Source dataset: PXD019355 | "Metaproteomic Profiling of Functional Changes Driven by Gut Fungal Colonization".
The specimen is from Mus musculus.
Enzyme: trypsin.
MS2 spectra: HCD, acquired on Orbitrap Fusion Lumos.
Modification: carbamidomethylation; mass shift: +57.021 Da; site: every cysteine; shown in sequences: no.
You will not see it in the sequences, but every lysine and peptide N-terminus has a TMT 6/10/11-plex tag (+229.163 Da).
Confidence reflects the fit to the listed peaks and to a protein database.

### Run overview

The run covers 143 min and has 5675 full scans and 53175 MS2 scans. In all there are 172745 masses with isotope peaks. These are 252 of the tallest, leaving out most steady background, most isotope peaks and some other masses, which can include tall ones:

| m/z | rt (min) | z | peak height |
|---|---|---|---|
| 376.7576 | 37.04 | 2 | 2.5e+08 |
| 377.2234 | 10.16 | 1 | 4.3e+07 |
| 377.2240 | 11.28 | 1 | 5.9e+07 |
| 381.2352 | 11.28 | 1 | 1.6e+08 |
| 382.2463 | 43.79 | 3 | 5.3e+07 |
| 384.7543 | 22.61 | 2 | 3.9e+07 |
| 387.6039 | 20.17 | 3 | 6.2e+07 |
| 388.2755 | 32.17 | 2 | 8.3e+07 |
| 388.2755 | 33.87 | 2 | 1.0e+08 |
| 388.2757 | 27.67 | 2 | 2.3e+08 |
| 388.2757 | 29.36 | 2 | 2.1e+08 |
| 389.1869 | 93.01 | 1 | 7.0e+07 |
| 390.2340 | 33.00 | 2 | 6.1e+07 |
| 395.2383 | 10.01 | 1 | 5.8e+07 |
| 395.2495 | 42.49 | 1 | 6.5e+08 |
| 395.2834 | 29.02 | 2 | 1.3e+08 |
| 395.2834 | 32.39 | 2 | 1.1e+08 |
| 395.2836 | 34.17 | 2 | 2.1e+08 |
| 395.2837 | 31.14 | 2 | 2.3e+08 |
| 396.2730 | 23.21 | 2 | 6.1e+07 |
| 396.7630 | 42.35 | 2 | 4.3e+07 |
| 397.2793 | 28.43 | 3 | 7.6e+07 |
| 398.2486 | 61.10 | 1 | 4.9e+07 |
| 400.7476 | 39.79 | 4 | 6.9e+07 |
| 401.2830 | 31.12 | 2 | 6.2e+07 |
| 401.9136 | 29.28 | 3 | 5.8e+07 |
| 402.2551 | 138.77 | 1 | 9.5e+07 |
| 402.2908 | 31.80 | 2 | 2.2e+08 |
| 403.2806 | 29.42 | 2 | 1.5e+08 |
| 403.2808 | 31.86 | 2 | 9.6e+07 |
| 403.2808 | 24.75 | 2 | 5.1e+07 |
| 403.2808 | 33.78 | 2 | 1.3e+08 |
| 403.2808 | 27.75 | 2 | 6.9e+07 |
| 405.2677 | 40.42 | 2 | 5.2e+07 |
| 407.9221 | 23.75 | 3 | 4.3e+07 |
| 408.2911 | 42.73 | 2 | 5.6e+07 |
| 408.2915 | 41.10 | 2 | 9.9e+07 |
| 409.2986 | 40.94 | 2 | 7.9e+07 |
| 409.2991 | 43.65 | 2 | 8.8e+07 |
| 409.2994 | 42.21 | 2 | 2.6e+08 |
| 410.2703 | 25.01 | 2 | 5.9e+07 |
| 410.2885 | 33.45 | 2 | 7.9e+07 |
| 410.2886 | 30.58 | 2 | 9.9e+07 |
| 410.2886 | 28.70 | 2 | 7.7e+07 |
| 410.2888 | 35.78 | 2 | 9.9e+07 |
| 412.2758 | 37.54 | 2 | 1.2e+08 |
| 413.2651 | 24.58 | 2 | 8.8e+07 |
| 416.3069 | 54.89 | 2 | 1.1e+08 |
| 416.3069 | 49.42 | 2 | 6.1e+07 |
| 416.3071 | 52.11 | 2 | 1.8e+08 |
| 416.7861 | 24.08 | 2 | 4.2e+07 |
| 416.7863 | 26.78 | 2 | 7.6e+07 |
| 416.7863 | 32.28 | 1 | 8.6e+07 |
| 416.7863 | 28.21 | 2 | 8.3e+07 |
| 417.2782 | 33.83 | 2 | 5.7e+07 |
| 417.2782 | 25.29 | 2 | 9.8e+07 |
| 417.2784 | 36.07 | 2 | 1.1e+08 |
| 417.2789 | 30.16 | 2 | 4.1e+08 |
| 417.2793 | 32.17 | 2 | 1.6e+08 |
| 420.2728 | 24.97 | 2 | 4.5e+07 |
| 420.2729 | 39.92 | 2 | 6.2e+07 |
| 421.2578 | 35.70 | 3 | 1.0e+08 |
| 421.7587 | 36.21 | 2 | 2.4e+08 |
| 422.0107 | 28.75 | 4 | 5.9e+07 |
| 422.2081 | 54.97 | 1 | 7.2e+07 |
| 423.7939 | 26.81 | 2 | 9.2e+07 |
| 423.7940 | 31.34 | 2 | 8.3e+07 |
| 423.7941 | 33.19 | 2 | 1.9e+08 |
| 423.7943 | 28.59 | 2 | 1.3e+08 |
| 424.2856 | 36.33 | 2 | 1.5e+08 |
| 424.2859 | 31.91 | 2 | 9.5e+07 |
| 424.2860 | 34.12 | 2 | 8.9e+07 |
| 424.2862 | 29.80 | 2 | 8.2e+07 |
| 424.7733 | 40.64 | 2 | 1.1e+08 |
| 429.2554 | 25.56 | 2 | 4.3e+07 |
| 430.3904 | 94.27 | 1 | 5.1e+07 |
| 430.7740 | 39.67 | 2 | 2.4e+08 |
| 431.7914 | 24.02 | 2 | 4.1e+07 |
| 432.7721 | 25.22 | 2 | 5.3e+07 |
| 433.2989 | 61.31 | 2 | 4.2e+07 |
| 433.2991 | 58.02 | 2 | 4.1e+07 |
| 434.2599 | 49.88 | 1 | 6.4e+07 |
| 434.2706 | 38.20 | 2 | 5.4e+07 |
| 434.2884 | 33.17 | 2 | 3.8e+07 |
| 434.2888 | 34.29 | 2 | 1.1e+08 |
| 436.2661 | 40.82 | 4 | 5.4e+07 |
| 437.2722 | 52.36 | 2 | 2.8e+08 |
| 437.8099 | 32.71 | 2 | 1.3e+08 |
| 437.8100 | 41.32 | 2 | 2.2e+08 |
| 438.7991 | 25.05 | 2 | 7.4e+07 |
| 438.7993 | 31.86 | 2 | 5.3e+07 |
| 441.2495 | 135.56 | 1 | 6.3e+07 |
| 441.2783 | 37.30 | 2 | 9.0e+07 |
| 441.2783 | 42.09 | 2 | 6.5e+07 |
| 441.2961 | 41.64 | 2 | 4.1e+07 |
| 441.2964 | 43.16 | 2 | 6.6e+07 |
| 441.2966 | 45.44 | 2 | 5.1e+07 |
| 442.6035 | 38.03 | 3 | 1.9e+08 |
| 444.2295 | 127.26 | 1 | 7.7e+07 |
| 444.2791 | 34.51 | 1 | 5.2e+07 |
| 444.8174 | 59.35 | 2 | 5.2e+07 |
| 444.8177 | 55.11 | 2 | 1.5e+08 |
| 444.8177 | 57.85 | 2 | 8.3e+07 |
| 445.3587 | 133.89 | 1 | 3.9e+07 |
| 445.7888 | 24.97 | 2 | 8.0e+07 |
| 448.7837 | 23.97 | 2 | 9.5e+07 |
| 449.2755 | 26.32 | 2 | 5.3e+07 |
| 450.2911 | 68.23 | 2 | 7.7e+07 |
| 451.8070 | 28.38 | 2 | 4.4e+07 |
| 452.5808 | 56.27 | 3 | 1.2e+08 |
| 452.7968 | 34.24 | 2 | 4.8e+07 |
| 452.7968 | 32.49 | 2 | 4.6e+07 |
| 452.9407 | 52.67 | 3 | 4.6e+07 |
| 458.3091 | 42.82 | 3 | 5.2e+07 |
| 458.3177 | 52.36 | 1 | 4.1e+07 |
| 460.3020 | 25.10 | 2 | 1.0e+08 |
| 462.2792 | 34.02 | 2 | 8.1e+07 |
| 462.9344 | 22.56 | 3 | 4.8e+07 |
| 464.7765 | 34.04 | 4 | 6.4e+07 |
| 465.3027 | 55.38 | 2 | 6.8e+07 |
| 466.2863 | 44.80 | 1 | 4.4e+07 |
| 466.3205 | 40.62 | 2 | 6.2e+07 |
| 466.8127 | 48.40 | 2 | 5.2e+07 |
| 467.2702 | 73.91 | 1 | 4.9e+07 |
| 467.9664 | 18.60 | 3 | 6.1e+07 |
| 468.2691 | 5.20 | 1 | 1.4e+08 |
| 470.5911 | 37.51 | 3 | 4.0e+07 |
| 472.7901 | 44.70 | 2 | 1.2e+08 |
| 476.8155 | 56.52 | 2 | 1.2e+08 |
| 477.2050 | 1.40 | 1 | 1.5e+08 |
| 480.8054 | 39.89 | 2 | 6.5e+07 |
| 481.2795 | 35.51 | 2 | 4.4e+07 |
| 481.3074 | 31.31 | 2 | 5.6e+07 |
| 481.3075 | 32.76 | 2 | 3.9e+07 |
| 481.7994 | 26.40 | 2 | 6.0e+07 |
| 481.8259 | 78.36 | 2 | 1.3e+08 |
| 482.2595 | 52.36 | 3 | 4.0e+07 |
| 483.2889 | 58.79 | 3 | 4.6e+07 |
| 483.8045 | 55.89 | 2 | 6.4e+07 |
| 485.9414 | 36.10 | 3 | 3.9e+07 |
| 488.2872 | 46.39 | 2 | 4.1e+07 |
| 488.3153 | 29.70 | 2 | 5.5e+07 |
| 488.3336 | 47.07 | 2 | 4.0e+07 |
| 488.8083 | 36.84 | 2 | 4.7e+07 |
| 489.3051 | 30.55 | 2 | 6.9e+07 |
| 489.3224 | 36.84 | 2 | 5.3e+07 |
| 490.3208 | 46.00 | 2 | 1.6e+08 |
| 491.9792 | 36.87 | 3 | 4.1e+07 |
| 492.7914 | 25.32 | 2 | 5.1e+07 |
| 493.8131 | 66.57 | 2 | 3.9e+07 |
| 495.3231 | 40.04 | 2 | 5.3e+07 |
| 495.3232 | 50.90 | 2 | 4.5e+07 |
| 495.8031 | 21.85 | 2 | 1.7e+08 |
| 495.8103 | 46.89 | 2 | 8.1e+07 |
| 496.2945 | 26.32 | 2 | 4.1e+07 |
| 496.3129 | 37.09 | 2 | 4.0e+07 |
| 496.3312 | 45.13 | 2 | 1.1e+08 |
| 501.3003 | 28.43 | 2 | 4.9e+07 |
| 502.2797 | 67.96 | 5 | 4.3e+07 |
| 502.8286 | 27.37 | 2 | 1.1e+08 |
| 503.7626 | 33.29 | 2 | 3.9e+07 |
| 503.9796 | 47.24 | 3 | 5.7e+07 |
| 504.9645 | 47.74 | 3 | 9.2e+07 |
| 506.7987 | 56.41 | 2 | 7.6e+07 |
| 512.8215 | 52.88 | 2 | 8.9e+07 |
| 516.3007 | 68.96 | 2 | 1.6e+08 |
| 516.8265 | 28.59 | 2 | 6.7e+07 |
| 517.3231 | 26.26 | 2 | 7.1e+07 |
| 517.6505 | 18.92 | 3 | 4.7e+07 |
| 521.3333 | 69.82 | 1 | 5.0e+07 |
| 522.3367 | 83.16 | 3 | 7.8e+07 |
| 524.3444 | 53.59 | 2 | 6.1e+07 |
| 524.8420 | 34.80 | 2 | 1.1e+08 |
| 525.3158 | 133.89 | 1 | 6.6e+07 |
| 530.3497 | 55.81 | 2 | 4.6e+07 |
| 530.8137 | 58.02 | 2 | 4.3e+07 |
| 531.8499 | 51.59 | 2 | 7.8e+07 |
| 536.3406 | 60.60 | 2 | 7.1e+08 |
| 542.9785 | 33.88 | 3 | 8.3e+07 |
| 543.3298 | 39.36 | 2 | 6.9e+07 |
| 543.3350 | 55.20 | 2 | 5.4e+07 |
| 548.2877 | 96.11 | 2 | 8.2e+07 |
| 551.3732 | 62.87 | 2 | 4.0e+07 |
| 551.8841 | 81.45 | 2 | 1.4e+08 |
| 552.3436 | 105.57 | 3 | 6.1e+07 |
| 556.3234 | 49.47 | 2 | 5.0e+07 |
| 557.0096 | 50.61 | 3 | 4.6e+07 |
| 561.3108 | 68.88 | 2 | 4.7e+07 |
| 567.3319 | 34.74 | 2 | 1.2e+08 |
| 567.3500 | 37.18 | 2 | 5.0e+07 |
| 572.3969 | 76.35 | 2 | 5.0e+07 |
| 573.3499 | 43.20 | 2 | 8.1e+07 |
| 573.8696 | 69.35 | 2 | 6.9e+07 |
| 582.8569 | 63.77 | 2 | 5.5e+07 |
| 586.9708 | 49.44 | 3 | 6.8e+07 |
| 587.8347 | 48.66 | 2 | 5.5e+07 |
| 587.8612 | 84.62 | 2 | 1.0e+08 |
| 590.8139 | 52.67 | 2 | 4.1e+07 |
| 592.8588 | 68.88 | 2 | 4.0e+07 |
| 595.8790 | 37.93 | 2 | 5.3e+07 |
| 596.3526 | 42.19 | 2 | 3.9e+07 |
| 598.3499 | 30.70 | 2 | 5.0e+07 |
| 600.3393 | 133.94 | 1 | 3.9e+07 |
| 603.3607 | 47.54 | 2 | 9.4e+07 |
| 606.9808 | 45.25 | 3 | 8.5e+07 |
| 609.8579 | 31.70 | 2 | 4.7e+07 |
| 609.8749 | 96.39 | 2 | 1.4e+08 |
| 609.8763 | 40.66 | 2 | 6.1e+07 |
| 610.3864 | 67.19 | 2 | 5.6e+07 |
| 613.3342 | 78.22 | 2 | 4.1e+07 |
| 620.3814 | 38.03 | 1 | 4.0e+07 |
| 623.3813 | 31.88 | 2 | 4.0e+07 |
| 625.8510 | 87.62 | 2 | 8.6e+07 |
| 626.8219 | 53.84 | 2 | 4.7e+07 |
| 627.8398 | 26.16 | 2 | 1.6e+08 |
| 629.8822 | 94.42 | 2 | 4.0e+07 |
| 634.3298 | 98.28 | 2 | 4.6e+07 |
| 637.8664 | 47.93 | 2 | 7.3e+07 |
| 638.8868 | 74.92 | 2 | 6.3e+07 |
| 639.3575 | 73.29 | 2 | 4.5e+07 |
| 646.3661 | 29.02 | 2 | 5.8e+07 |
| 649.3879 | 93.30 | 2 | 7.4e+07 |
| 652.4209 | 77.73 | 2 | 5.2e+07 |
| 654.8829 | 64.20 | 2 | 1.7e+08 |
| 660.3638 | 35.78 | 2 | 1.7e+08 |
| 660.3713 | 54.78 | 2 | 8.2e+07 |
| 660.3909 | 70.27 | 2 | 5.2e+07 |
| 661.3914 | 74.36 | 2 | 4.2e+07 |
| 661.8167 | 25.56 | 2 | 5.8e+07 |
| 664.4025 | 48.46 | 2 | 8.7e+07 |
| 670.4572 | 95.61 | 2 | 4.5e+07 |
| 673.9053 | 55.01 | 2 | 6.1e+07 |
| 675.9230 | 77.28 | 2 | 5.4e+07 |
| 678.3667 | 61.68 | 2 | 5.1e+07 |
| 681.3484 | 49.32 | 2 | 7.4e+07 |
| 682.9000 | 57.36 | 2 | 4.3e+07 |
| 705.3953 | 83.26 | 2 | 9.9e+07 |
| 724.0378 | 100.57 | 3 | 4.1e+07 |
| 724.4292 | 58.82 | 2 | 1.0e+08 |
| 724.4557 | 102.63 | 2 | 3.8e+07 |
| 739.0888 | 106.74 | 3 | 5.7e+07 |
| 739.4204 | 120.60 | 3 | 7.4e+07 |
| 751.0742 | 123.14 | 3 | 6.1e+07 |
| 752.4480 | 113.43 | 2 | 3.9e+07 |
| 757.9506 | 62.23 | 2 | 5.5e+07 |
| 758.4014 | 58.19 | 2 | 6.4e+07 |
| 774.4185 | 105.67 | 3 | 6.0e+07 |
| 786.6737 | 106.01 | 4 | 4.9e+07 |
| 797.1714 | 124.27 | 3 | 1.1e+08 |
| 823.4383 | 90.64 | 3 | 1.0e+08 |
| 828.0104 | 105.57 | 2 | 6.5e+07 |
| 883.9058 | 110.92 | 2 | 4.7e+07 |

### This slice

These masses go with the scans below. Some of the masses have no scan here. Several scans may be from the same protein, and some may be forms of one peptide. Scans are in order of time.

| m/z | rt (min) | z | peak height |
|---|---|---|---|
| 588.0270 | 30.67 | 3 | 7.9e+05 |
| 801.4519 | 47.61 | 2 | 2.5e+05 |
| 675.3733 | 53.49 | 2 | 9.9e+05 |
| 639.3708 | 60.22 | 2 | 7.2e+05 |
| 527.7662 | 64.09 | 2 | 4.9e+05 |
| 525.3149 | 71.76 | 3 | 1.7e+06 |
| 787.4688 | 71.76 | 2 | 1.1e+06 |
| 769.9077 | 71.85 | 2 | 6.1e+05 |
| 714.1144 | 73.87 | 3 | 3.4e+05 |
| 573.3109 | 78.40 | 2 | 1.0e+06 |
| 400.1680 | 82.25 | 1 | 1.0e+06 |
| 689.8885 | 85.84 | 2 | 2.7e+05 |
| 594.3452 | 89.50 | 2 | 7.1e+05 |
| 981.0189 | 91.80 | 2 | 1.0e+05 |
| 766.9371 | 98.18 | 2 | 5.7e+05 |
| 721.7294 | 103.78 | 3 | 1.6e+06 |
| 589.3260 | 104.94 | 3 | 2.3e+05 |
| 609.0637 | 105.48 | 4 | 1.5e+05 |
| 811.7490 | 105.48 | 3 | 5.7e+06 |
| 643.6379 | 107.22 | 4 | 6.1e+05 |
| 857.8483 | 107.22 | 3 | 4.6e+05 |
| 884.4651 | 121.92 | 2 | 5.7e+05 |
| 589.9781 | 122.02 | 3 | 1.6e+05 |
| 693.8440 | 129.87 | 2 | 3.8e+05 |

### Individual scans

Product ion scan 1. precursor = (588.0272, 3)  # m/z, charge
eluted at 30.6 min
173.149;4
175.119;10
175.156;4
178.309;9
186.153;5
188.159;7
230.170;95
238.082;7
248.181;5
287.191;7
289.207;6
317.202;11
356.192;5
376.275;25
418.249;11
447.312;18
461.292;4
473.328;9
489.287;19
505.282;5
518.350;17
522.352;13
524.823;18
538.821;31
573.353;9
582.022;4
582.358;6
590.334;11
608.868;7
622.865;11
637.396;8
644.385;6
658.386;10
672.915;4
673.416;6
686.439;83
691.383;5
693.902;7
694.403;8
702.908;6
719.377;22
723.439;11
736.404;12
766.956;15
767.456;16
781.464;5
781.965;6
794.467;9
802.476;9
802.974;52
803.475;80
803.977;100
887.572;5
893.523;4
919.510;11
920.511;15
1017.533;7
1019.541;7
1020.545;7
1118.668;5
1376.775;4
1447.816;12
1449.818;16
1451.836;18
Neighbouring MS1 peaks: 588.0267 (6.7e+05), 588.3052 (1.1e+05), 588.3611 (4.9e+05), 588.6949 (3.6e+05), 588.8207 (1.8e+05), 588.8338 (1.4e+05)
Ions assigned: 230.170 -> whole tag, 289.207 -> a1, 317.202 -> b1, 376.275 -> y1, 418.249 -> b2, 447.312 -> y2, 461.292 -> a3, 489.287 -> b3, 518.350 -> y3, 522.352 -> y6²⁺, 538.821 -> b6²⁺, 582.022 -> parent-H2O³⁺, 582.358 -> parent-H2O³⁺ isotope, 590.334 -> b4, 622.865 -> b8²⁺, 637.396 -> y8²⁺, 658.386 -> b9²⁺, 672.915 -> y9²⁺, 673.416 -> y9²⁺ isotope, 686.439 -> y5, 691.383 -> a5, 693.902 -> b10²⁺, 694.403 -> b10²⁺ isotope, 719.377 -> b5, 723.439 -> y10²⁺
First choice: STATEKPAAAK (near certain, 99%)
From: Histone H1.1 (H1-1, P43275)

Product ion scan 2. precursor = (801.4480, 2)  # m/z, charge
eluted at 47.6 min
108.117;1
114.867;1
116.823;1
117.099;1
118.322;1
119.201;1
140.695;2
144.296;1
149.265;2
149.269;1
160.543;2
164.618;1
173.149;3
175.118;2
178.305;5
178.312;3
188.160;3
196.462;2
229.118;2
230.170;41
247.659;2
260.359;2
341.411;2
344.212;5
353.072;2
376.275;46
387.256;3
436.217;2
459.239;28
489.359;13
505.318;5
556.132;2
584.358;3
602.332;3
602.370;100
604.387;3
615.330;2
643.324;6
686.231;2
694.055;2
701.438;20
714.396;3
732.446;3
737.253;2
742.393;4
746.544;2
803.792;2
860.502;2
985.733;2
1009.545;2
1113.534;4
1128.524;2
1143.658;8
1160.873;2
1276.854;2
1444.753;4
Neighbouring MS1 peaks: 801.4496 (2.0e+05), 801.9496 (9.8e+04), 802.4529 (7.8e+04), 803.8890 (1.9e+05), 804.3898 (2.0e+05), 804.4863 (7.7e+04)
Ions assigned: 230.170 -> whole tag, 344.212 -> b1, 376.275 -> y1, 459.239 -> b2, 489.359 -> y2, 604.387 -> y3, 615.330 -> a4, 643.324 -> b4, 714.396 -> a5, 732.446 -> y4, 742.393 -> b5, 860.502 -> y5, 1113.534 -> b8, 1143.658 -> y8
First choice: NDPSVQQDIK (near certain, 99%)
From: Endoplasmic reticulum chaperone BiP (Hspa5, P20029)

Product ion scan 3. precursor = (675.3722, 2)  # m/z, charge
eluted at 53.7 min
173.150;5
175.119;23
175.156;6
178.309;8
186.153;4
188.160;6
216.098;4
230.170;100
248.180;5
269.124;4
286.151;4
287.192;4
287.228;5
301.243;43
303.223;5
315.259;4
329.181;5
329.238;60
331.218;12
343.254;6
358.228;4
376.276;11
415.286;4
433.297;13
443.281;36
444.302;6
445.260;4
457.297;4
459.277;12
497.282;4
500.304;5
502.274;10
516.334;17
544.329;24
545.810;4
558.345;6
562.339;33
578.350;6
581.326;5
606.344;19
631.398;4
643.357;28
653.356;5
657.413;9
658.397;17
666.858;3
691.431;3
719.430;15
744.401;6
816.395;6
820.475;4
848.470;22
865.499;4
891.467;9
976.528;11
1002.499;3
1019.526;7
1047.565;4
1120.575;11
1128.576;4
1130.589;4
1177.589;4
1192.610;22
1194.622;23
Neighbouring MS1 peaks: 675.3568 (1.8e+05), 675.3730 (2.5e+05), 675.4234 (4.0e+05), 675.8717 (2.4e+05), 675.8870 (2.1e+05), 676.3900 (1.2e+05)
Ions assigned: 175.119 -> y1, 230.170 -> whole tag, 286.151 -> y2-NH3, 303.223 -> a1, 331.218 -> b1, 459.277 -> b2, 502.274 -> y4, 578.350 -> a3, 606.344 -> b3, 666.858 -> parent-NH3²⁺, 691.431 -> a4, 719.430 -> b4, 744.401 -> y6, 820.475 -> a5, 848.470 -> b5, 891.467 -> y7, 976.528 -> b6, 1002.499 -> y8-NH3, 1019.526 -> y8, 1047.565 -> b7
First choice: TQFLEQAQR (near certain, 99%)
From: Sterol O-acyltransferase 2 (Soat2, O88908)

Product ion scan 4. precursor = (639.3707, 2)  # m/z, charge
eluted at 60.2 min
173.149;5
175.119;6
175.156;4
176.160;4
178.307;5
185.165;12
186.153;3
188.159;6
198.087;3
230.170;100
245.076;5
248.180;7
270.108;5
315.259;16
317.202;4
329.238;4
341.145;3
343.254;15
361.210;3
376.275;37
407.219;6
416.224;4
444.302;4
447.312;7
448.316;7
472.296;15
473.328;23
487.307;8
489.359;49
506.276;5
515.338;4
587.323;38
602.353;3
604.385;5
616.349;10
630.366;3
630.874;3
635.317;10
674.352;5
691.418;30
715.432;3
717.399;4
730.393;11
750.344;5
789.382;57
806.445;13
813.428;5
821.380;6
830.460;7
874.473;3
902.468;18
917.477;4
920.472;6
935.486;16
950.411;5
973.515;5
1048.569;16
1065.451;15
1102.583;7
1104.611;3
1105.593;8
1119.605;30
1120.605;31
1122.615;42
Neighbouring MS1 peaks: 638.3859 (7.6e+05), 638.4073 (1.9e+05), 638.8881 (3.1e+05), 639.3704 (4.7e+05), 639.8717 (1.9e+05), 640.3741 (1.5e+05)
Ions assigned: 230.170 -> whole tag, 245.076 -> ED internal, 315.259 -> a1, 343.254 -> b1, 376.275 -> y1, 444.302 -> a2, 472.296 -> b2, 489.359 -> y2, 587.323 -> b3, 604.385 -> y3, 630.366 -> parent-H2O²⁺, 674.352 -> b4, 691.418 -> y4, 789.382 -> b5, 806.445 -> y5, 874.473 -> a6, 902.468 -> b6, 917.477 -> y6-H2O, 935.486 -> y6
First choice: LEDSDLK (near certain, 99%)
From: Endoplasmic reticulum chaperone BiP (Hspa5, P20029)

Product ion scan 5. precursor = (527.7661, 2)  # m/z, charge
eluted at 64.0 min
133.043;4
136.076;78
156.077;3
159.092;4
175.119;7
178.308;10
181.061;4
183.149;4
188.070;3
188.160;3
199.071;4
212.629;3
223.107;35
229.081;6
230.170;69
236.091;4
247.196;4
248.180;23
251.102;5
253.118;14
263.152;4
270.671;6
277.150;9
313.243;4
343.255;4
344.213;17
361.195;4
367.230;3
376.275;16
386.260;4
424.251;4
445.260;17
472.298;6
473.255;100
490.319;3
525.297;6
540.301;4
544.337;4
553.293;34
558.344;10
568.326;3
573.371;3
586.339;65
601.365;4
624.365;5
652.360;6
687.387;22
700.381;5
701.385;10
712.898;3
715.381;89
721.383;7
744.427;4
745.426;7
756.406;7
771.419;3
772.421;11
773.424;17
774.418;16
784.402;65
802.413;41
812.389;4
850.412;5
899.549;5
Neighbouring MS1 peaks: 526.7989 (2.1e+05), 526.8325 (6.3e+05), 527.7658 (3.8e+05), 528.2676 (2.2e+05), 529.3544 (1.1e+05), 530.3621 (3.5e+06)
Ions assigned: 136.076 -> imm. Y, 223.107 -> SY-CO internal, 230.170 -> whole tag, 251.102 -> SY internal, 253.118 -> y2, 344.213 -> b1, 445.260 -> a2, 473.255 -> b2, 558.344 -> a3, 568.326 -> b3-H2O, 586.339 -> b3, 687.387 -> a4, 715.381 -> b4, 774.418 -> a5, 784.402 -> b5-H2O, 802.413 -> b5
First choice: NELESYA (very likely, 90%)
From: Endoplasmic reticulum chaperone BiP (Hspa5, P20029)

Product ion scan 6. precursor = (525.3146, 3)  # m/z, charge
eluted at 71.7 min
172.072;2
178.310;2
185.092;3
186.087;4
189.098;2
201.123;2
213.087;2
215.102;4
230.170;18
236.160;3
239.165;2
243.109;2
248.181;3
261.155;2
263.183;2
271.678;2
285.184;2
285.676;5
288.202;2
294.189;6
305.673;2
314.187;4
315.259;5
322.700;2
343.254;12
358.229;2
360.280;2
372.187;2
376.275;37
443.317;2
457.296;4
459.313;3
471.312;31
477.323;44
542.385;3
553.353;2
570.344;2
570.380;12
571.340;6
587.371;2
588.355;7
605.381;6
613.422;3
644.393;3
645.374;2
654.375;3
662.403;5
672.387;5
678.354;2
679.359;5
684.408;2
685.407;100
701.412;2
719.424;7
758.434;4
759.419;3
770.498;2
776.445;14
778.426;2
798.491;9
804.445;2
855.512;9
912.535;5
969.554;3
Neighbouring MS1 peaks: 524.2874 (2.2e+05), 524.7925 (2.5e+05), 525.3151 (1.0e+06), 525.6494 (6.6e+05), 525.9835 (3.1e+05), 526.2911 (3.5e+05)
Ions assigned: 172.072 -> GGG internal, 186.087 -> GQ internal, 215.102 -> VD internal, 230.170 -> whole tag, 239.165 -> y2²⁺, 243.109 -> GGQ internal, 294.189 -> y3-H2O²⁺, 315.259 -> a1, 322.700 -> y4-H2O²⁺, 343.254 -> b1, 376.275 -> y1, 443.317 -> a2, 459.313 -> y2-H2O, 471.312 -> b2, 477.323 -> y2, 542.385 -> a3, 553.353 -> b3-NH3, 570.380 -> b3, 587.371 -> y3-H2O, 588.355 -> y3-NH3, 605.381 -> y3, 644.393 -> y4-H2O, 645.374 -> y4-NH3, 662.403 -> y4, 685.407 -> b4, 701.412 -> y5-H2O, 719.424 -> y5, 758.434 -> y6-H2O, 759.419 -> y6-NH3, 770.498 -> a5, 776.445 -> y6, 798.491 -> b5, 855.512 -> b6, 912.535 -> b7, 969.554 -> b8
First choice: IQVDIGGGQTK (near certain, 99%)
From: Endoplasmic reticulum chaperone BiP (Hspa5, P20029)

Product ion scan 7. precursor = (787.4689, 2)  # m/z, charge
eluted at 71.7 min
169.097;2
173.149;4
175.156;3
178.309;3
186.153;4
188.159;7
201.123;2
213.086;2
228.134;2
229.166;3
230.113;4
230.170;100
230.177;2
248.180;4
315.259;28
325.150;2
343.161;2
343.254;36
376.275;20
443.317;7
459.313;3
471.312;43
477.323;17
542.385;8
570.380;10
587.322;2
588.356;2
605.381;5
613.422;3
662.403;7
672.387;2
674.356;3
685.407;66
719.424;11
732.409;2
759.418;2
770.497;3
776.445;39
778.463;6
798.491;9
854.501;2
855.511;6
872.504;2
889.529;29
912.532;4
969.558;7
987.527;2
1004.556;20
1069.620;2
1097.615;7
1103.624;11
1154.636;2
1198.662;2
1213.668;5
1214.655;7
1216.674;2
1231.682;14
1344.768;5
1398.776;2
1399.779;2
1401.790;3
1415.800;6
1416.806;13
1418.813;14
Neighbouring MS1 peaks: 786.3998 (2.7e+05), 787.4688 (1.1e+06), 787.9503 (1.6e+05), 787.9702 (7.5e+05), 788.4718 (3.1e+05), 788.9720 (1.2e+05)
Same neutral mass as scan 6, in a different charge state and at about the same time. Shared peaks include scan 6's b7, b8, y1, y2, y3, y4, y5 and y6.
Ions assigned: 228.134 -> QV internal, 230.113 -> QT internal, 230.170 -> whole tag, 315.259 -> a1, 343.161 -> QVD internal, 343.254 -> b1, 376.275 -> y1, 443.317 -> a2, 459.313 -> y2-H2O, 471.312 -> b2, 477.323 -> y2, 542.385 -> a3, 570.380 -> b3, 588.356 -> y3-NH3, 605.381 -> y3, 662.403 -> y4, 685.407 -> b4, 719.424 -> y5, 759.418 -> y6-NH3, 770.497 -> a5, 776.445 -> y6, 778.463 -> parent-H2O²⁺, 798.491 -> b5, 855.511 -> b6, 872.504 -> y7-NH3, 889.529 -> y7, 912.532 -> b7, 969.558 -> b8, 987.527 -> y8-NH3, 1004.556 -> y8, 1069.620 -> a9, 1097.615 -> b9, 1103.624 -> y9, 1198.662 -> b10, 1213.668 -> y10-H2O, 1214.655 -> y10-NH3, 1231.682 -> y10
First choice: IQVDIGGGQTK (near certain, 99%)
From: Endoplasmic reticulum chaperone BiP (Hspa5, P20029)

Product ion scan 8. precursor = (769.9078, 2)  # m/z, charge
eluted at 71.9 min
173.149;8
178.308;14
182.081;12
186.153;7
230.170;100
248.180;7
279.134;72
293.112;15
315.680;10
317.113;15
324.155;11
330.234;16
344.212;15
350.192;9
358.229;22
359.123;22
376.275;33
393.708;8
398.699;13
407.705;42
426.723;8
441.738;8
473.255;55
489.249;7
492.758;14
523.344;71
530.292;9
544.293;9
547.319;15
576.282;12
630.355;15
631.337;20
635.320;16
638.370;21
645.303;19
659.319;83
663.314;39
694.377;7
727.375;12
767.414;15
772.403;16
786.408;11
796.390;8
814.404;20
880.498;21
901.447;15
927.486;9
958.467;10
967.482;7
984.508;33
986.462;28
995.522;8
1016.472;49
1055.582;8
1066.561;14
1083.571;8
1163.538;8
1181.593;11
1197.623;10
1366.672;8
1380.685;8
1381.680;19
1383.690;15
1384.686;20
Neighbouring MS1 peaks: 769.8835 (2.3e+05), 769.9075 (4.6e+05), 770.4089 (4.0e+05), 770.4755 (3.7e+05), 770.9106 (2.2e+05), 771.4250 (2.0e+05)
Ions assigned: 230.170 -> whole tag, 330.234 -> a1, 358.229 -> b1, 376.275 -> y1, 473.255 -> b2, 523.344 -> y2, 544.293 -> b3, 638.370 -> y3, 659.319 -> b4, 767.414 -> y4, 772.403 -> b5, 880.498 -> y5, 901.447 -> b6, 995.522 -> y6, 1016.472 -> b7, 1066.561 -> y7, 1163.538 -> b8, 1181.593 -> y8
First choice: QDADIEDFK (near certain, 99%)
From: Endoplasmic reticulum chaperone BiP (Hspa5, P20029)

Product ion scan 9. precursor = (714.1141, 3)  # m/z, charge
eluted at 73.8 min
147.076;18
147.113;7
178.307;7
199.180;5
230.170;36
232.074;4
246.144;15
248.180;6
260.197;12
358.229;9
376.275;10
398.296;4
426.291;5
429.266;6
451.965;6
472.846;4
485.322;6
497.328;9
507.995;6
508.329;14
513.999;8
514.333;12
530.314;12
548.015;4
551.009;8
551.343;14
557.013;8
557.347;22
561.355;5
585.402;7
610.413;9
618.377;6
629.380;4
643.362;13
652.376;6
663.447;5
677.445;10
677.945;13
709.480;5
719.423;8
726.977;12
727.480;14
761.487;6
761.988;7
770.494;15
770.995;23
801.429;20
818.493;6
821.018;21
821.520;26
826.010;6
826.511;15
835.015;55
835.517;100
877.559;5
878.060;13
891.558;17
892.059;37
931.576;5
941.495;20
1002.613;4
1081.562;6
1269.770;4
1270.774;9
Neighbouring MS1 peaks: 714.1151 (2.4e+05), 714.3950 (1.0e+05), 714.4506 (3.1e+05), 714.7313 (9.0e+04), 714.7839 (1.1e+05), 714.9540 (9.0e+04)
Ions assigned: 147.076 -> y1, 230.170 -> whole tag, 246.144 -> y2, 472.846 -> b2²⁺, 585.402 -> b5²⁺, 677.445 -> b7²⁺, 677.945 -> b7²⁺ isotope, 726.977 -> b8²⁺, 727.480 -> b8²⁺ isotope, 761.487 -> b9-H2O²⁺, 761.988 -> b9-NH3²⁺, 770.494 -> b9²⁺, 770.995 -> b9²⁺ isotope, 826.010 -> b10-H2O²⁺, 835.015 -> b10²⁺, 835.517 -> b10²⁺ isotope, 891.558 -> b11²⁺
First choice: KKPAGPSVSELIVQ (near certain, 99%)
From: Histone H1.1 (H1-1, P43275)

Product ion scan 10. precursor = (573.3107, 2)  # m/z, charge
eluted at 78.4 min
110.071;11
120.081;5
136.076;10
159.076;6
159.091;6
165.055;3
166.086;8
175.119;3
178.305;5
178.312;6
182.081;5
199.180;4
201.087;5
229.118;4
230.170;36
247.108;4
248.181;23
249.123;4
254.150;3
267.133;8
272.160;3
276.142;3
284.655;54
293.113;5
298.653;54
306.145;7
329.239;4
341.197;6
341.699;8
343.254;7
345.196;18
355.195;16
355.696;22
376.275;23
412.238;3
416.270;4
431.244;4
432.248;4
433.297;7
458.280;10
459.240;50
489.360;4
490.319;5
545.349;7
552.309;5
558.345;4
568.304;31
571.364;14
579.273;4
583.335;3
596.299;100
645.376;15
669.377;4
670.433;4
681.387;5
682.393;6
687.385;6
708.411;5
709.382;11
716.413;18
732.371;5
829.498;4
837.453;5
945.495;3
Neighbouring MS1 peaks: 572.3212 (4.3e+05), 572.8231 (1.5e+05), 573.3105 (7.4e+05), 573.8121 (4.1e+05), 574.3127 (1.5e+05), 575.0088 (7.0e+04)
Ions assigned: 110.071 -> imm. H, 120.081 -> imm. F, 166.086 -> y1, 230.170 -> whole tag, 249.123 -> y2-H2O, 254.150 -> LGT-H2O internal, 267.133 -> y2, 272.160 -> LGT internal, 306.145 -> y3-H2O, 345.196 -> b1, 355.195 -> b4²⁺, 431.244 -> a2, 459.240 -> b2, 568.304 -> a3, 579.273 -> b3-NH3, 596.299 -> b3, 669.377 -> y6-H2O, 681.387 -> a4, 687.385 -> y6, 709.382 -> b4
First choice: DNHLLGTF (near certain, 98%)
From: Endoplasmic reticulum chaperone BiP (Hspa5, P20029)

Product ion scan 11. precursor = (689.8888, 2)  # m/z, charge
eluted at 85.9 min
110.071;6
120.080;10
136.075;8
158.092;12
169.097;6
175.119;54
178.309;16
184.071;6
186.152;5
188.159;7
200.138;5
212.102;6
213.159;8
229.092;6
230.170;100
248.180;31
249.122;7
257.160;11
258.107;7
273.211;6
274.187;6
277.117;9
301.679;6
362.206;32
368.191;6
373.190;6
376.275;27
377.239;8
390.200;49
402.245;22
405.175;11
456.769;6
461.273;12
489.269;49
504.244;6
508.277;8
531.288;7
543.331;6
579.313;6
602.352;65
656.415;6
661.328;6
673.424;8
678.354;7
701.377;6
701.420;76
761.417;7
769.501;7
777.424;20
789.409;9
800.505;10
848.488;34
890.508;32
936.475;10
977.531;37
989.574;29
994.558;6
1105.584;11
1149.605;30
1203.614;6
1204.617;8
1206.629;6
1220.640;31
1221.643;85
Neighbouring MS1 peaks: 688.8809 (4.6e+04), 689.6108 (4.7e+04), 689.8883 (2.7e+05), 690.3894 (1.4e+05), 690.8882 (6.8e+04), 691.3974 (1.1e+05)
Ions assigned: 120.080 -> imm. F, 158.092 -> y1-NH3, 175.119 -> y1, 213.159 -> VL internal, 230.170 -> whole tag, 249.122 -> FE-CO internal, 257.160 -> y2-NH3, 258.107 -> EQ internal, 274.187 -> y2, 277.117 -> FE internal, 362.206 -> a1, 390.200 -> b1, 402.245 -> y3, 405.175 -> FEQ internal, 461.273 -> a2, 489.269 -> b2, 504.244 -> VFEQ internal, 531.288 -> y4, 602.352 -> b3, 661.328 -> y5-NH3, 673.424 -> a4, 678.354 -> y5, 701.420 -> b4, 777.424 -> y6, 848.488 -> b5, 890.508 -> y7, 977.531 -> b6, 989.574 -> y8, 1105.584 -> b7
First choice: CVLVFEQVR (near certain, 99%)
From: Sterol O-acyltransferase 2 (Soat2, O88908)

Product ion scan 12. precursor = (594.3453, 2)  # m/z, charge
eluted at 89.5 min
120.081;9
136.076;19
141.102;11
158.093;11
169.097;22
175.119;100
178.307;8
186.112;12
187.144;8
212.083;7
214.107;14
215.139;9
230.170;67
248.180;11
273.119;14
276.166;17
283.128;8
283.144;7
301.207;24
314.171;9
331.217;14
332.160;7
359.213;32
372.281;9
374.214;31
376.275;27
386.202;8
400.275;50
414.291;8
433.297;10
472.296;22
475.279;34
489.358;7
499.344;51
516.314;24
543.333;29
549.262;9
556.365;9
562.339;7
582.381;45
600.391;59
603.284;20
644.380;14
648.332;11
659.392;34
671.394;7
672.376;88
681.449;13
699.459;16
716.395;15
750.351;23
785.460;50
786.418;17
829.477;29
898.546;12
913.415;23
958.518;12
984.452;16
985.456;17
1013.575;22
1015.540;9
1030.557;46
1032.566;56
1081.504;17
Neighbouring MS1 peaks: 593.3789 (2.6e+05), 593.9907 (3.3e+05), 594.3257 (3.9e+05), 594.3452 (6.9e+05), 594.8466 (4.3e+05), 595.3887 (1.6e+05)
Ions assigned: 158.093 -> y1-NH3, 175.119 -> y1, 230.170 -> whole tag, 273.119 -> y2-NH3, 314.171 -> LAE internal, 331.217 -> a1, 359.213 -> b1, 386.202 -> y3-NH3, 472.296 -> b2, 516.314 -> y4, 543.333 -> b3, 644.380 -> a4, 672.376 -> b4, 716.395 -> y6, 785.460 -> b5, 829.477 -> y7, 898.546 -> b6, 1013.575 -> b7
First choice: ELAELLDR (near certain, 99%)
From: Sterol O-acyltransferase 2 (Soat2, O88908)

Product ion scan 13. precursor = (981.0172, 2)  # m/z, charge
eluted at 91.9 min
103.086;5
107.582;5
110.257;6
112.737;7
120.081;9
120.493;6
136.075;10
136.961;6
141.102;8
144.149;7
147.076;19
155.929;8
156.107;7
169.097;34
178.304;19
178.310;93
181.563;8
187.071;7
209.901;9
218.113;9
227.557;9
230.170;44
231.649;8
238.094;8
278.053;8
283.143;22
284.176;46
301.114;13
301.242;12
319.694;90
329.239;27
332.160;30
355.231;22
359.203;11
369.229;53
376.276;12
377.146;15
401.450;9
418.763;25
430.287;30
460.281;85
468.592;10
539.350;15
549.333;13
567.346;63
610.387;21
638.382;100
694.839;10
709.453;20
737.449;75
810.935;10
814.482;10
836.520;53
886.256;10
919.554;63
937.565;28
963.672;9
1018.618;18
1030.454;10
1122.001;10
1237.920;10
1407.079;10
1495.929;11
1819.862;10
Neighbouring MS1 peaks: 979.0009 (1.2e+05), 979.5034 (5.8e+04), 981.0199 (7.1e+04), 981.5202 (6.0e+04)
Ions assigned: 120.081 -> imm. F, 136.075 -> imm. Y, 147.076 -> y1, 218.113 -> y2, 230.170 -> whole tag, 301.114 -> NDA internal, 301.242 -> a1, 329.239 -> b1, 332.160 -> PAY internal, 377.146 -> FND internal, 430.287 -> b2, 539.350 -> a3, 549.333 -> b3-H2O, 567.346 -> b3, 610.387 -> a4, 638.382 -> b4, 709.453 -> a5, 737.449 -> b5, 836.520 -> b6, 919.554 -> b7-H2O, 937.565 -> b7, 1018.618 -> b8-H2O
First choice: VTHAVVTVPAYFNDAQ (near certain, 98%)
From: Endoplasmic reticulum chaperone BiP (Hspa5, P20029)

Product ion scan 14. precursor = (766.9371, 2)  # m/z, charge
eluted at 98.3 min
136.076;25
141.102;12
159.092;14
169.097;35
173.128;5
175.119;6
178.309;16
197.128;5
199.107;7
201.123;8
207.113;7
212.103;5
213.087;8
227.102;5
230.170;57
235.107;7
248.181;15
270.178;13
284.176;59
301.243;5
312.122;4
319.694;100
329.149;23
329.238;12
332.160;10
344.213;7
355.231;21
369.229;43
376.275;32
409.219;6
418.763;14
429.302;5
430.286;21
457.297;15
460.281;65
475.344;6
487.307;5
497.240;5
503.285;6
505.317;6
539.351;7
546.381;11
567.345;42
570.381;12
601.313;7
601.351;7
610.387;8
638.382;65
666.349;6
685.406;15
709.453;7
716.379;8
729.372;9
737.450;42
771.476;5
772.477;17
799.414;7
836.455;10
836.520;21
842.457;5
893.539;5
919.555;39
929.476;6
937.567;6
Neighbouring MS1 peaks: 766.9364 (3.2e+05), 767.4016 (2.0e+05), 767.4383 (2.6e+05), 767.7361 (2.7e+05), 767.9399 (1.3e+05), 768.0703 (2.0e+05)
Against scan 13, this peptide measures about 428.16 Da lighter. The peaks in common include scan 13's b1, b2, b3, b4, b5, b6 and b7.
Ions assigned: 136.076 -> imm. Y, 230.170 -> whole tag, 301.243 -> a1, 329.149 -> y2, 329.238 -> b1, 332.160 -> PAY internal, 409.219 -> THAV internal, 418.763 -> b6²⁺, 430.286 -> b2, 460.281 -> b7-H2O²⁺, 497.240 -> y4, 539.351 -> a3, 567.345 -> b3, 610.387 -> a4, 638.382 -> b4, 709.453 -> a5, 737.450 -> b5, 836.520 -> b6, 919.555 -> b7-H2O, 937.567 -> b7
First choice: VTHAVVTVPAYF (near certain, 99%)
From: Endoplasmic reticulum chaperone BiP (Hspa5, P20029)

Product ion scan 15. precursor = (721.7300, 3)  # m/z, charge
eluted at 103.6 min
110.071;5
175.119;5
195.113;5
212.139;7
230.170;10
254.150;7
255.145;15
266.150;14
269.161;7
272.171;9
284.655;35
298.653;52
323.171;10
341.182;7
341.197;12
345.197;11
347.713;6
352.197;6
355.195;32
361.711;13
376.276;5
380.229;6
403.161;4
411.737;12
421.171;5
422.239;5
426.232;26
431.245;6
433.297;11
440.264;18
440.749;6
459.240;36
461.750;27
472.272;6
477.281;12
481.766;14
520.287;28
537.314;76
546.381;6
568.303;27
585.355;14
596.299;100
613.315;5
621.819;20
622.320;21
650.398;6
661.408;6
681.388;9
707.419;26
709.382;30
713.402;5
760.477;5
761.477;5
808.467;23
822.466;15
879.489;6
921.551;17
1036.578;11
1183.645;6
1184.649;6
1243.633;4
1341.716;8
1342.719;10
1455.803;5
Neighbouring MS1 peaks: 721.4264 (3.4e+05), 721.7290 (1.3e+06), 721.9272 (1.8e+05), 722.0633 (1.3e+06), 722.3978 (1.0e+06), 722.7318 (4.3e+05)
Relative to scan 10, the neutral mass is about 1017.56 Da heavier. Shared peaks include that scan's b1, b2, b3, b4 and b4²⁺. Moved by the same mass: that scan's y1 to 1183.645 (y11 here).
Ions assigned: 110.071 -> imm. H, 175.119 -> y1, 195.113 -> PP internal, 230.170 -> whole tag, 255.145 -> y2-NH3, 266.150 -> PPA internal, 269.161 -> y5²⁺, 272.171 -> y2, 298.653 -> b3²⁺, 345.197 -> b1, 355.195 -> b4²⁺, 411.737 -> b5²⁺, 421.171 -> GTFD internal, 431.245 -> a2, 440.264 -> y4, 459.240 -> b2, 481.766 -> b7-H2O²⁺, 520.287 -> y5-NH3, 537.314 -> y5, 568.303 -> a3, 596.299 -> b3, 621.819 -> b9²⁺, 622.320 -> b9²⁺ isotope, 650.398 -> y6, 681.388 -> a4, 707.419 -> y7, 709.382 -> b4, 808.467 -> y8, 822.466 -> b5, 879.489 -> b6, 921.551 -> y9, 1036.578 -> y10, 1183.645 -> y11, 1184.649 -> y11 isotope, 1341.716 -> y13, 1342.719 -> y13 isotope
First choice: DNHLLGTFDLTGIPPAPR (near certain, 99%)
From: Endoplasmic reticulum chaperone BiP (Hspa5, P20029)

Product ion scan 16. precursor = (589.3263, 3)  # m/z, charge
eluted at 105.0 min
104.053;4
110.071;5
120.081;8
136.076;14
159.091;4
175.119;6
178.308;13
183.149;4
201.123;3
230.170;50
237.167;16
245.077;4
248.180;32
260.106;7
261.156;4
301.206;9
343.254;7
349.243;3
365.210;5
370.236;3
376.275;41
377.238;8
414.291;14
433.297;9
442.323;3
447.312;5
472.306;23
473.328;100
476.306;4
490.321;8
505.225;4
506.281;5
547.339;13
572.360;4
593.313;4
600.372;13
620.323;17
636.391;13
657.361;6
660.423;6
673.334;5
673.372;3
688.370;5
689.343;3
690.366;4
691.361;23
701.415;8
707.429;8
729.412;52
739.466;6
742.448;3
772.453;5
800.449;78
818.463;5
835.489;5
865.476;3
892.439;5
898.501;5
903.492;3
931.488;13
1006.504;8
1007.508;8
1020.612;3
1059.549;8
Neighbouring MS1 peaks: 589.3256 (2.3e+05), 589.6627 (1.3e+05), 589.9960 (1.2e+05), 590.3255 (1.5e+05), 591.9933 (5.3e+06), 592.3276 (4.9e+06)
Ions assigned: 104.053 -> imm. M, 136.076 -> imm. Y, 159.091 -> imm. W, 230.170 -> whole tag, 237.167 -> y2²⁺, 260.106 -> MQ internal, 301.206 -> b1, 376.275 -> y1, 414.291 -> b2, 473.328 -> y2, 600.372 -> b3, 636.391 -> y3, 701.415 -> a4, 707.429 -> y4, 729.412 -> b4, 772.453 -> a5, 800.449 -> b5, 818.463 -> y5-NH3, 835.489 -> y5, 903.492 -> a6, 931.488 -> b6, 1059.549 -> b7
First choice: ALWEAMQAYPK (near certain, 99%)
From: Sterol O-acyltransferase 2 (Soat2, O88908)

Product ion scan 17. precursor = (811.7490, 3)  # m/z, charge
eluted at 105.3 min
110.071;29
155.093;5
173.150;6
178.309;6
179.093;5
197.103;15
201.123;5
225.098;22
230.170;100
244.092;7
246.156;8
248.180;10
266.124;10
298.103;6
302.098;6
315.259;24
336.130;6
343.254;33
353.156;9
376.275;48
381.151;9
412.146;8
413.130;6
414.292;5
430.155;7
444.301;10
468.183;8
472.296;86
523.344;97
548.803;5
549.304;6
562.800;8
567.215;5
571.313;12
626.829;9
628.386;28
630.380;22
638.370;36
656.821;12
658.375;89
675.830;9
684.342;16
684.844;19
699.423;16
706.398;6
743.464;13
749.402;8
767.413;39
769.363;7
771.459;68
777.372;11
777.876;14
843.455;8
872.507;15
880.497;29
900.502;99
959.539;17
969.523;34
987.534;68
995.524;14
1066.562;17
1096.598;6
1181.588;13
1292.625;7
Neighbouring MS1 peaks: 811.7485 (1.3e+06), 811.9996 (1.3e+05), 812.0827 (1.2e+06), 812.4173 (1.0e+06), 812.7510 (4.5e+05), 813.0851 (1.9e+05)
Relative to scan 8, the neutral mass is about 894.42 Da heavier. Recurring here: scan 8's y1, y2, y3, y4, y5, y6, y7 and y8.
Ions assigned: 110.071 -> imm. H, 197.103 -> SH-CO internal, 225.098 -> SH internal, 230.170 -> whole tag, 244.092 -> QD internal, 266.124 -> HQ internal, 302.098 -> DAD internal, 315.259 -> a1, 343.254 -> b1, 353.156 -> SHQ internal, 376.275 -> y1, 381.151 -> HQD internal, 430.155 -> QDAD internal, 444.301 -> a2, 468.183 -> SHQD internal, 472.296 -> b2, 523.344 -> y2, 562.800 -> b7²⁺, 626.829 -> b8²⁺, 630.380 -> a3, 638.370 -> y3, 658.375 -> b3, 675.830 -> b9-NH3²⁺, 684.342 -> b9²⁺, 684.844 -> b9²⁺ isotope, 743.464 -> a4, 749.402 -> y4-H2O, 767.413 -> y4, 771.459 -> b4, 777.372 -> b11²⁺, 777.876 -> b11²⁺ isotope, 872.507 -> a5, 880.497 -> y5, 900.502 -> b5, 959.539 -> a6, 969.523 -> b6-H2O, 987.534 -> b6, 995.524 -> y6, 1066.562 -> y7, 1181.588 -> y8, 1292.625 -> y9-NH3
First choice: IEWLESHQDADIEDFK (near certain, 99%)
From: Endoplasmic reticulum chaperone BiP (Hspa5, P20029)

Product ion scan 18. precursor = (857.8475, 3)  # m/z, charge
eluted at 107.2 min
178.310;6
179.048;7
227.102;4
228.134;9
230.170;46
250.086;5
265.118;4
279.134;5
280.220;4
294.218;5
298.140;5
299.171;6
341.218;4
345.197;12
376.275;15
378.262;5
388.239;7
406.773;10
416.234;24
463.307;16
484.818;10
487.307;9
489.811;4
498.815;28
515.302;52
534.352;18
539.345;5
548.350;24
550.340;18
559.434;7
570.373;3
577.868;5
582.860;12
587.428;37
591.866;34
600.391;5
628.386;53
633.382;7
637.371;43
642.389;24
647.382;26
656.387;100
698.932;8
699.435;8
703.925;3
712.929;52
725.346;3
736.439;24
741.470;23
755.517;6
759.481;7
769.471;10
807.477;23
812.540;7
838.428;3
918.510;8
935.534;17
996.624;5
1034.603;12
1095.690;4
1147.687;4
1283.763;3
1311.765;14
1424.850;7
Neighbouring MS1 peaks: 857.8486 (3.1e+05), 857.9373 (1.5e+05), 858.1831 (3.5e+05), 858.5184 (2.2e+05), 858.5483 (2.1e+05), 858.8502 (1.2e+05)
Ions assigned: 228.134 -> VQ internal, 230.170 -> whole tag, 294.218 -> b1²⁺, 299.171 -> VQA internal, 341.218 -> IVQ internal, 376.275 -> y1, 378.262 -> b3²⁺, 406.773 -> b4²⁺, 463.307 -> y2, 489.811 -> b6-H2O²⁺, 498.815 -> b6²⁺, 539.345 -> b7-H2O²⁺, 548.350 -> b7²⁺, 550.340 -> y3, 559.434 -> a1, 582.860 -> b8-H2O²⁺, 587.428 -> b1, 591.866 -> b8²⁺, 637.371 -> y4, 647.382 -> b9-H2O²⁺, 656.387 -> b9²⁺, 703.925 -> b10-H2O²⁺, 712.929 -> b10²⁺, 736.439 -> y5, 755.517 -> b3, 769.471 -> b11²⁺, 807.477 -> y6, 812.540 -> b4, 918.510 -> y7-NH3, 935.534 -> y7, 996.624 -> b6, 1034.603 -> y8, 1095.690 -> b7, 1147.687 -> y9, 1283.763 -> a9, 1311.765 -> b9, 1424.850 -> b10
First choice: KPAGPSVSELIVQAVSSSK (near certain, 99%)
From: Histone H1.1 (H1-1, P43275)

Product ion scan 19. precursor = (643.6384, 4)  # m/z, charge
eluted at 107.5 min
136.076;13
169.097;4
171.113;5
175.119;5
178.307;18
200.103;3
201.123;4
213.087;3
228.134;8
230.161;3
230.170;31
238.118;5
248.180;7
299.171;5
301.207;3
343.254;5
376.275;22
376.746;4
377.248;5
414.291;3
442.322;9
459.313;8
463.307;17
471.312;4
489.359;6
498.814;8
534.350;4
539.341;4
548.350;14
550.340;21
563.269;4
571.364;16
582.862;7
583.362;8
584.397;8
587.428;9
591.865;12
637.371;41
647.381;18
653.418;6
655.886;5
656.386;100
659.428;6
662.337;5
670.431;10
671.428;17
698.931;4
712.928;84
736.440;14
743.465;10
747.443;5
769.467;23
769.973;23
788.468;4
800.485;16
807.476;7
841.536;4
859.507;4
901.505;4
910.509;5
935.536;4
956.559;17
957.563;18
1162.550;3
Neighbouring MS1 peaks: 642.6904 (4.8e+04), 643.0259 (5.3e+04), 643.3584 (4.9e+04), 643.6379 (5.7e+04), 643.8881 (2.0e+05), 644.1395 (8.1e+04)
The same neutral mass as scan 18, at another charge and at about the same time. The peaks in common include that scan's b11²⁺, y1, y2, y3, y4, y5, y6 and y7.
Ions assigned: 169.097 -> PA internal, 171.113 -> AV internal, 200.103 -> QA internal, 228.134 -> VQ internal, 230.170 -> whole tag, 299.171 -> VQA internal, 376.275 -> y1, 463.307 -> y2, 498.814 -> b6²⁺, 539.341 -> b7-H2O²⁺, 548.350 -> b7²⁺, 550.340 -> y3, 582.862 -> b8-H2O²⁺, 583.362 -> b8-H2O²⁺ isotope, 587.428 -> b1, 591.865 -> b8²⁺, 637.371 -> y4, 647.381 -> b9-H2O²⁺, 656.386 -> b9²⁺, 712.928 -> b10²⁺, 736.440 -> y5, 769.467 -> b11²⁺, 769.973 -> b11²⁺ isotope, 788.468 -> y13²⁺, 807.476 -> y6, 935.536 -> y7
First choice: KPAGPSVSELIVQAVSSSK (near certain, 99%)
From: Histone H1.1 (H1-1, P43275)

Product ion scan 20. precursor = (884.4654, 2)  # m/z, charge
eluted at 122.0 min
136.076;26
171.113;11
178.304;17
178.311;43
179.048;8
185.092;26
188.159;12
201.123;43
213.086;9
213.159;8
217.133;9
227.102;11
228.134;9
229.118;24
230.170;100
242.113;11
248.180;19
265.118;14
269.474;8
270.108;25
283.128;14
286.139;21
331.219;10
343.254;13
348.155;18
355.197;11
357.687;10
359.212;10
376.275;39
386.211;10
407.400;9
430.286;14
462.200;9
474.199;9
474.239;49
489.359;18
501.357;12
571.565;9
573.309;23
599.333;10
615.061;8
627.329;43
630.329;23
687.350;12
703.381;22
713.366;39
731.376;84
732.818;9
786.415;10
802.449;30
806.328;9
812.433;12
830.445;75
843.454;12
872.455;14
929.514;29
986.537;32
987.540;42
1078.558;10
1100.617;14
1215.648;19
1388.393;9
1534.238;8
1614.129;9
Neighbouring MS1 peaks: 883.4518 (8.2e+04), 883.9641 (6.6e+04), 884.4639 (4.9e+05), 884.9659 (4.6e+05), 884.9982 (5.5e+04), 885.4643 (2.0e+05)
Ions assigned: 136.076 -> imm. Y, 230.170 -> whole tag, 265.118 -> y2-H2O, 283.128 -> y2, 286.139 -> GID internal, 331.219 -> a1, 359.212 -> b1, 474.239 -> b2, 573.309 -> b3, 630.329 -> b4, 703.381 -> a5, 713.366 -> b5-H2O, 731.376 -> b5, 802.449 -> a6, 812.433 -> b6-H2O, 830.445 -> b6, 929.514 -> b7, 986.537 -> b8
First choice: EDVGTVVGIDLGTTY (near certain, 99%)
From: Endoplasmic reticulum chaperone BiP (Hspa5, P20029)

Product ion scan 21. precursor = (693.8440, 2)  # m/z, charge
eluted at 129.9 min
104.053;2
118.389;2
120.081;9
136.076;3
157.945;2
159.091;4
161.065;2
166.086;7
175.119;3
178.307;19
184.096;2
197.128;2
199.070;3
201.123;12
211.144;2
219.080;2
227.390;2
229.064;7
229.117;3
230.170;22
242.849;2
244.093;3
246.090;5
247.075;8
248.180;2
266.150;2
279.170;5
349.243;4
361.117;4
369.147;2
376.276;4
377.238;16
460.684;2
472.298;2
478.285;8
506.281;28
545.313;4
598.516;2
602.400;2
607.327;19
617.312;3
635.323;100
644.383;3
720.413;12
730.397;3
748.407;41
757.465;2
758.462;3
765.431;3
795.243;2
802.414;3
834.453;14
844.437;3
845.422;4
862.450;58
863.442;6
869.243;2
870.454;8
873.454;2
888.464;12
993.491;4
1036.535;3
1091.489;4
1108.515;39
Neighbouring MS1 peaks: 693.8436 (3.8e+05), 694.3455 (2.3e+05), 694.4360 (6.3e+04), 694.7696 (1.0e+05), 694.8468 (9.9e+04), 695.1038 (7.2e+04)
Ions assigned: 104.053 -> imm. M, 120.081 -> imm. F, 166.086 -> y1, 201.123 -> DL-CO internal, 219.080 -> MD-CO internal, 229.117 -> DL internal, 230.170 -> whole tag, 246.090 -> NM internal, 247.075 -> MD internal, 279.170 -> y2, 349.243 -> a1, 361.117 -> NMD internal, 377.238 -> b1, 478.285 -> a2, 506.281 -> b2, 607.327 -> a3, 617.312 -> b3-H2O, 635.323 -> b3, 720.413 -> a4, 730.397 -> b4-H2O, 748.407 -> b4, 834.453 -> a5, 844.437 -> b5-H2O, 845.422 -> b5-NH3, 862.450 -> b5, 993.491 -> b6, 1091.489 -> b7-NH3, 1108.515 -> b7
First choice: FEELNMDLF (near certain, 99%)
From: Endoplasmic reticulum chaperone BiP (Hspa5, P20029)

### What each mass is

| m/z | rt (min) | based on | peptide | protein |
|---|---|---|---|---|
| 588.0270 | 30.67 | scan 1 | STATEKPAAAK | H1-1 |
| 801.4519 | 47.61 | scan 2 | NDPSVQQDIK | Hspa5 |
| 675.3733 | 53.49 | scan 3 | TQFLEQAQR | Soat2 |
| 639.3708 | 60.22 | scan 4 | LEDSDLK | Hspa5 |
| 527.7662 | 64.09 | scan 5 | NELESYA | Hspa5 |
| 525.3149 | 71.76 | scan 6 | IQVDIGGGQTK | Hspa5 |
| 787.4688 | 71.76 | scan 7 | IQVDIGGGQTK | Hspa5 |
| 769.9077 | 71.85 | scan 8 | QDADIEDFK | Hspa5 |
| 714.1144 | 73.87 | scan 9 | KKPAGPSVSELIVQ | H1-1 |
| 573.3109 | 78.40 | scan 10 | DNHLLGTF | Hspa5 |
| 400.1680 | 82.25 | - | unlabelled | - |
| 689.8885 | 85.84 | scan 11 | CVLVFEQVR | Soat2 |
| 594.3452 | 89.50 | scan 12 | ELAELLDR | Soat2 |
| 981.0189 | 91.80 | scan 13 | VTHAVVTVPAYFNDAQ | Hspa5 |
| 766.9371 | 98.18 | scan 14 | VTHAVVTVPAYF | Hspa5 |
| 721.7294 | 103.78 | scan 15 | DNHLLGTFDLTGIPPAPR | Hspa5 |
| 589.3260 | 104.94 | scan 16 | ALWEAMQAYPK | Soat2 |
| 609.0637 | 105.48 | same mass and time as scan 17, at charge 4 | IEWLESHQDADIEDFK | Hspa5 |
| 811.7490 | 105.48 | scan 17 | IEWLESHQDADIEDFK | Hspa5 |
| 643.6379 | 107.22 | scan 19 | KPAGPSVSELIVQAVSSSK | H1-1 |
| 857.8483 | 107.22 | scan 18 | KPAGPSVSELIVQAVSSSK | H1-1 |
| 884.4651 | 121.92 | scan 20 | EDVGTVVGIDLGTTY | Hspa5 |
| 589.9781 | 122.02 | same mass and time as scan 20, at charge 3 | EDVGTVVGIDLGTTY | Hspa5 |
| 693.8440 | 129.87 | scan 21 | FEELNMDLF | Hspa5 |

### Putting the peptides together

- Scans 1, 9, 18 and 19: 3 peptides of Histone H1.1 (H1-1, P43275). These scans cover residues 12-22 and 35-54 of its 213 residues.
- Scans 2, 4, 5, 6, 7, 8, 10, 13, 14, 15, 17, 20 and 21: 12 peptides of Endoplasmic reticulum chaperone BiP (Hspa5, P20029). These scans cover residues 26-40, 105-114, 129-139, 166-181, 328-336, 347-353, 476-493, 564-570 and 603-618 of its 655 residues.
- Scans 3, 11, 12 and 16: 4 peptides of Sterol O-acyltransferase 2 (Soat2, O88908). These scans cover residues 49-76 and 233-241 of its 525 residues.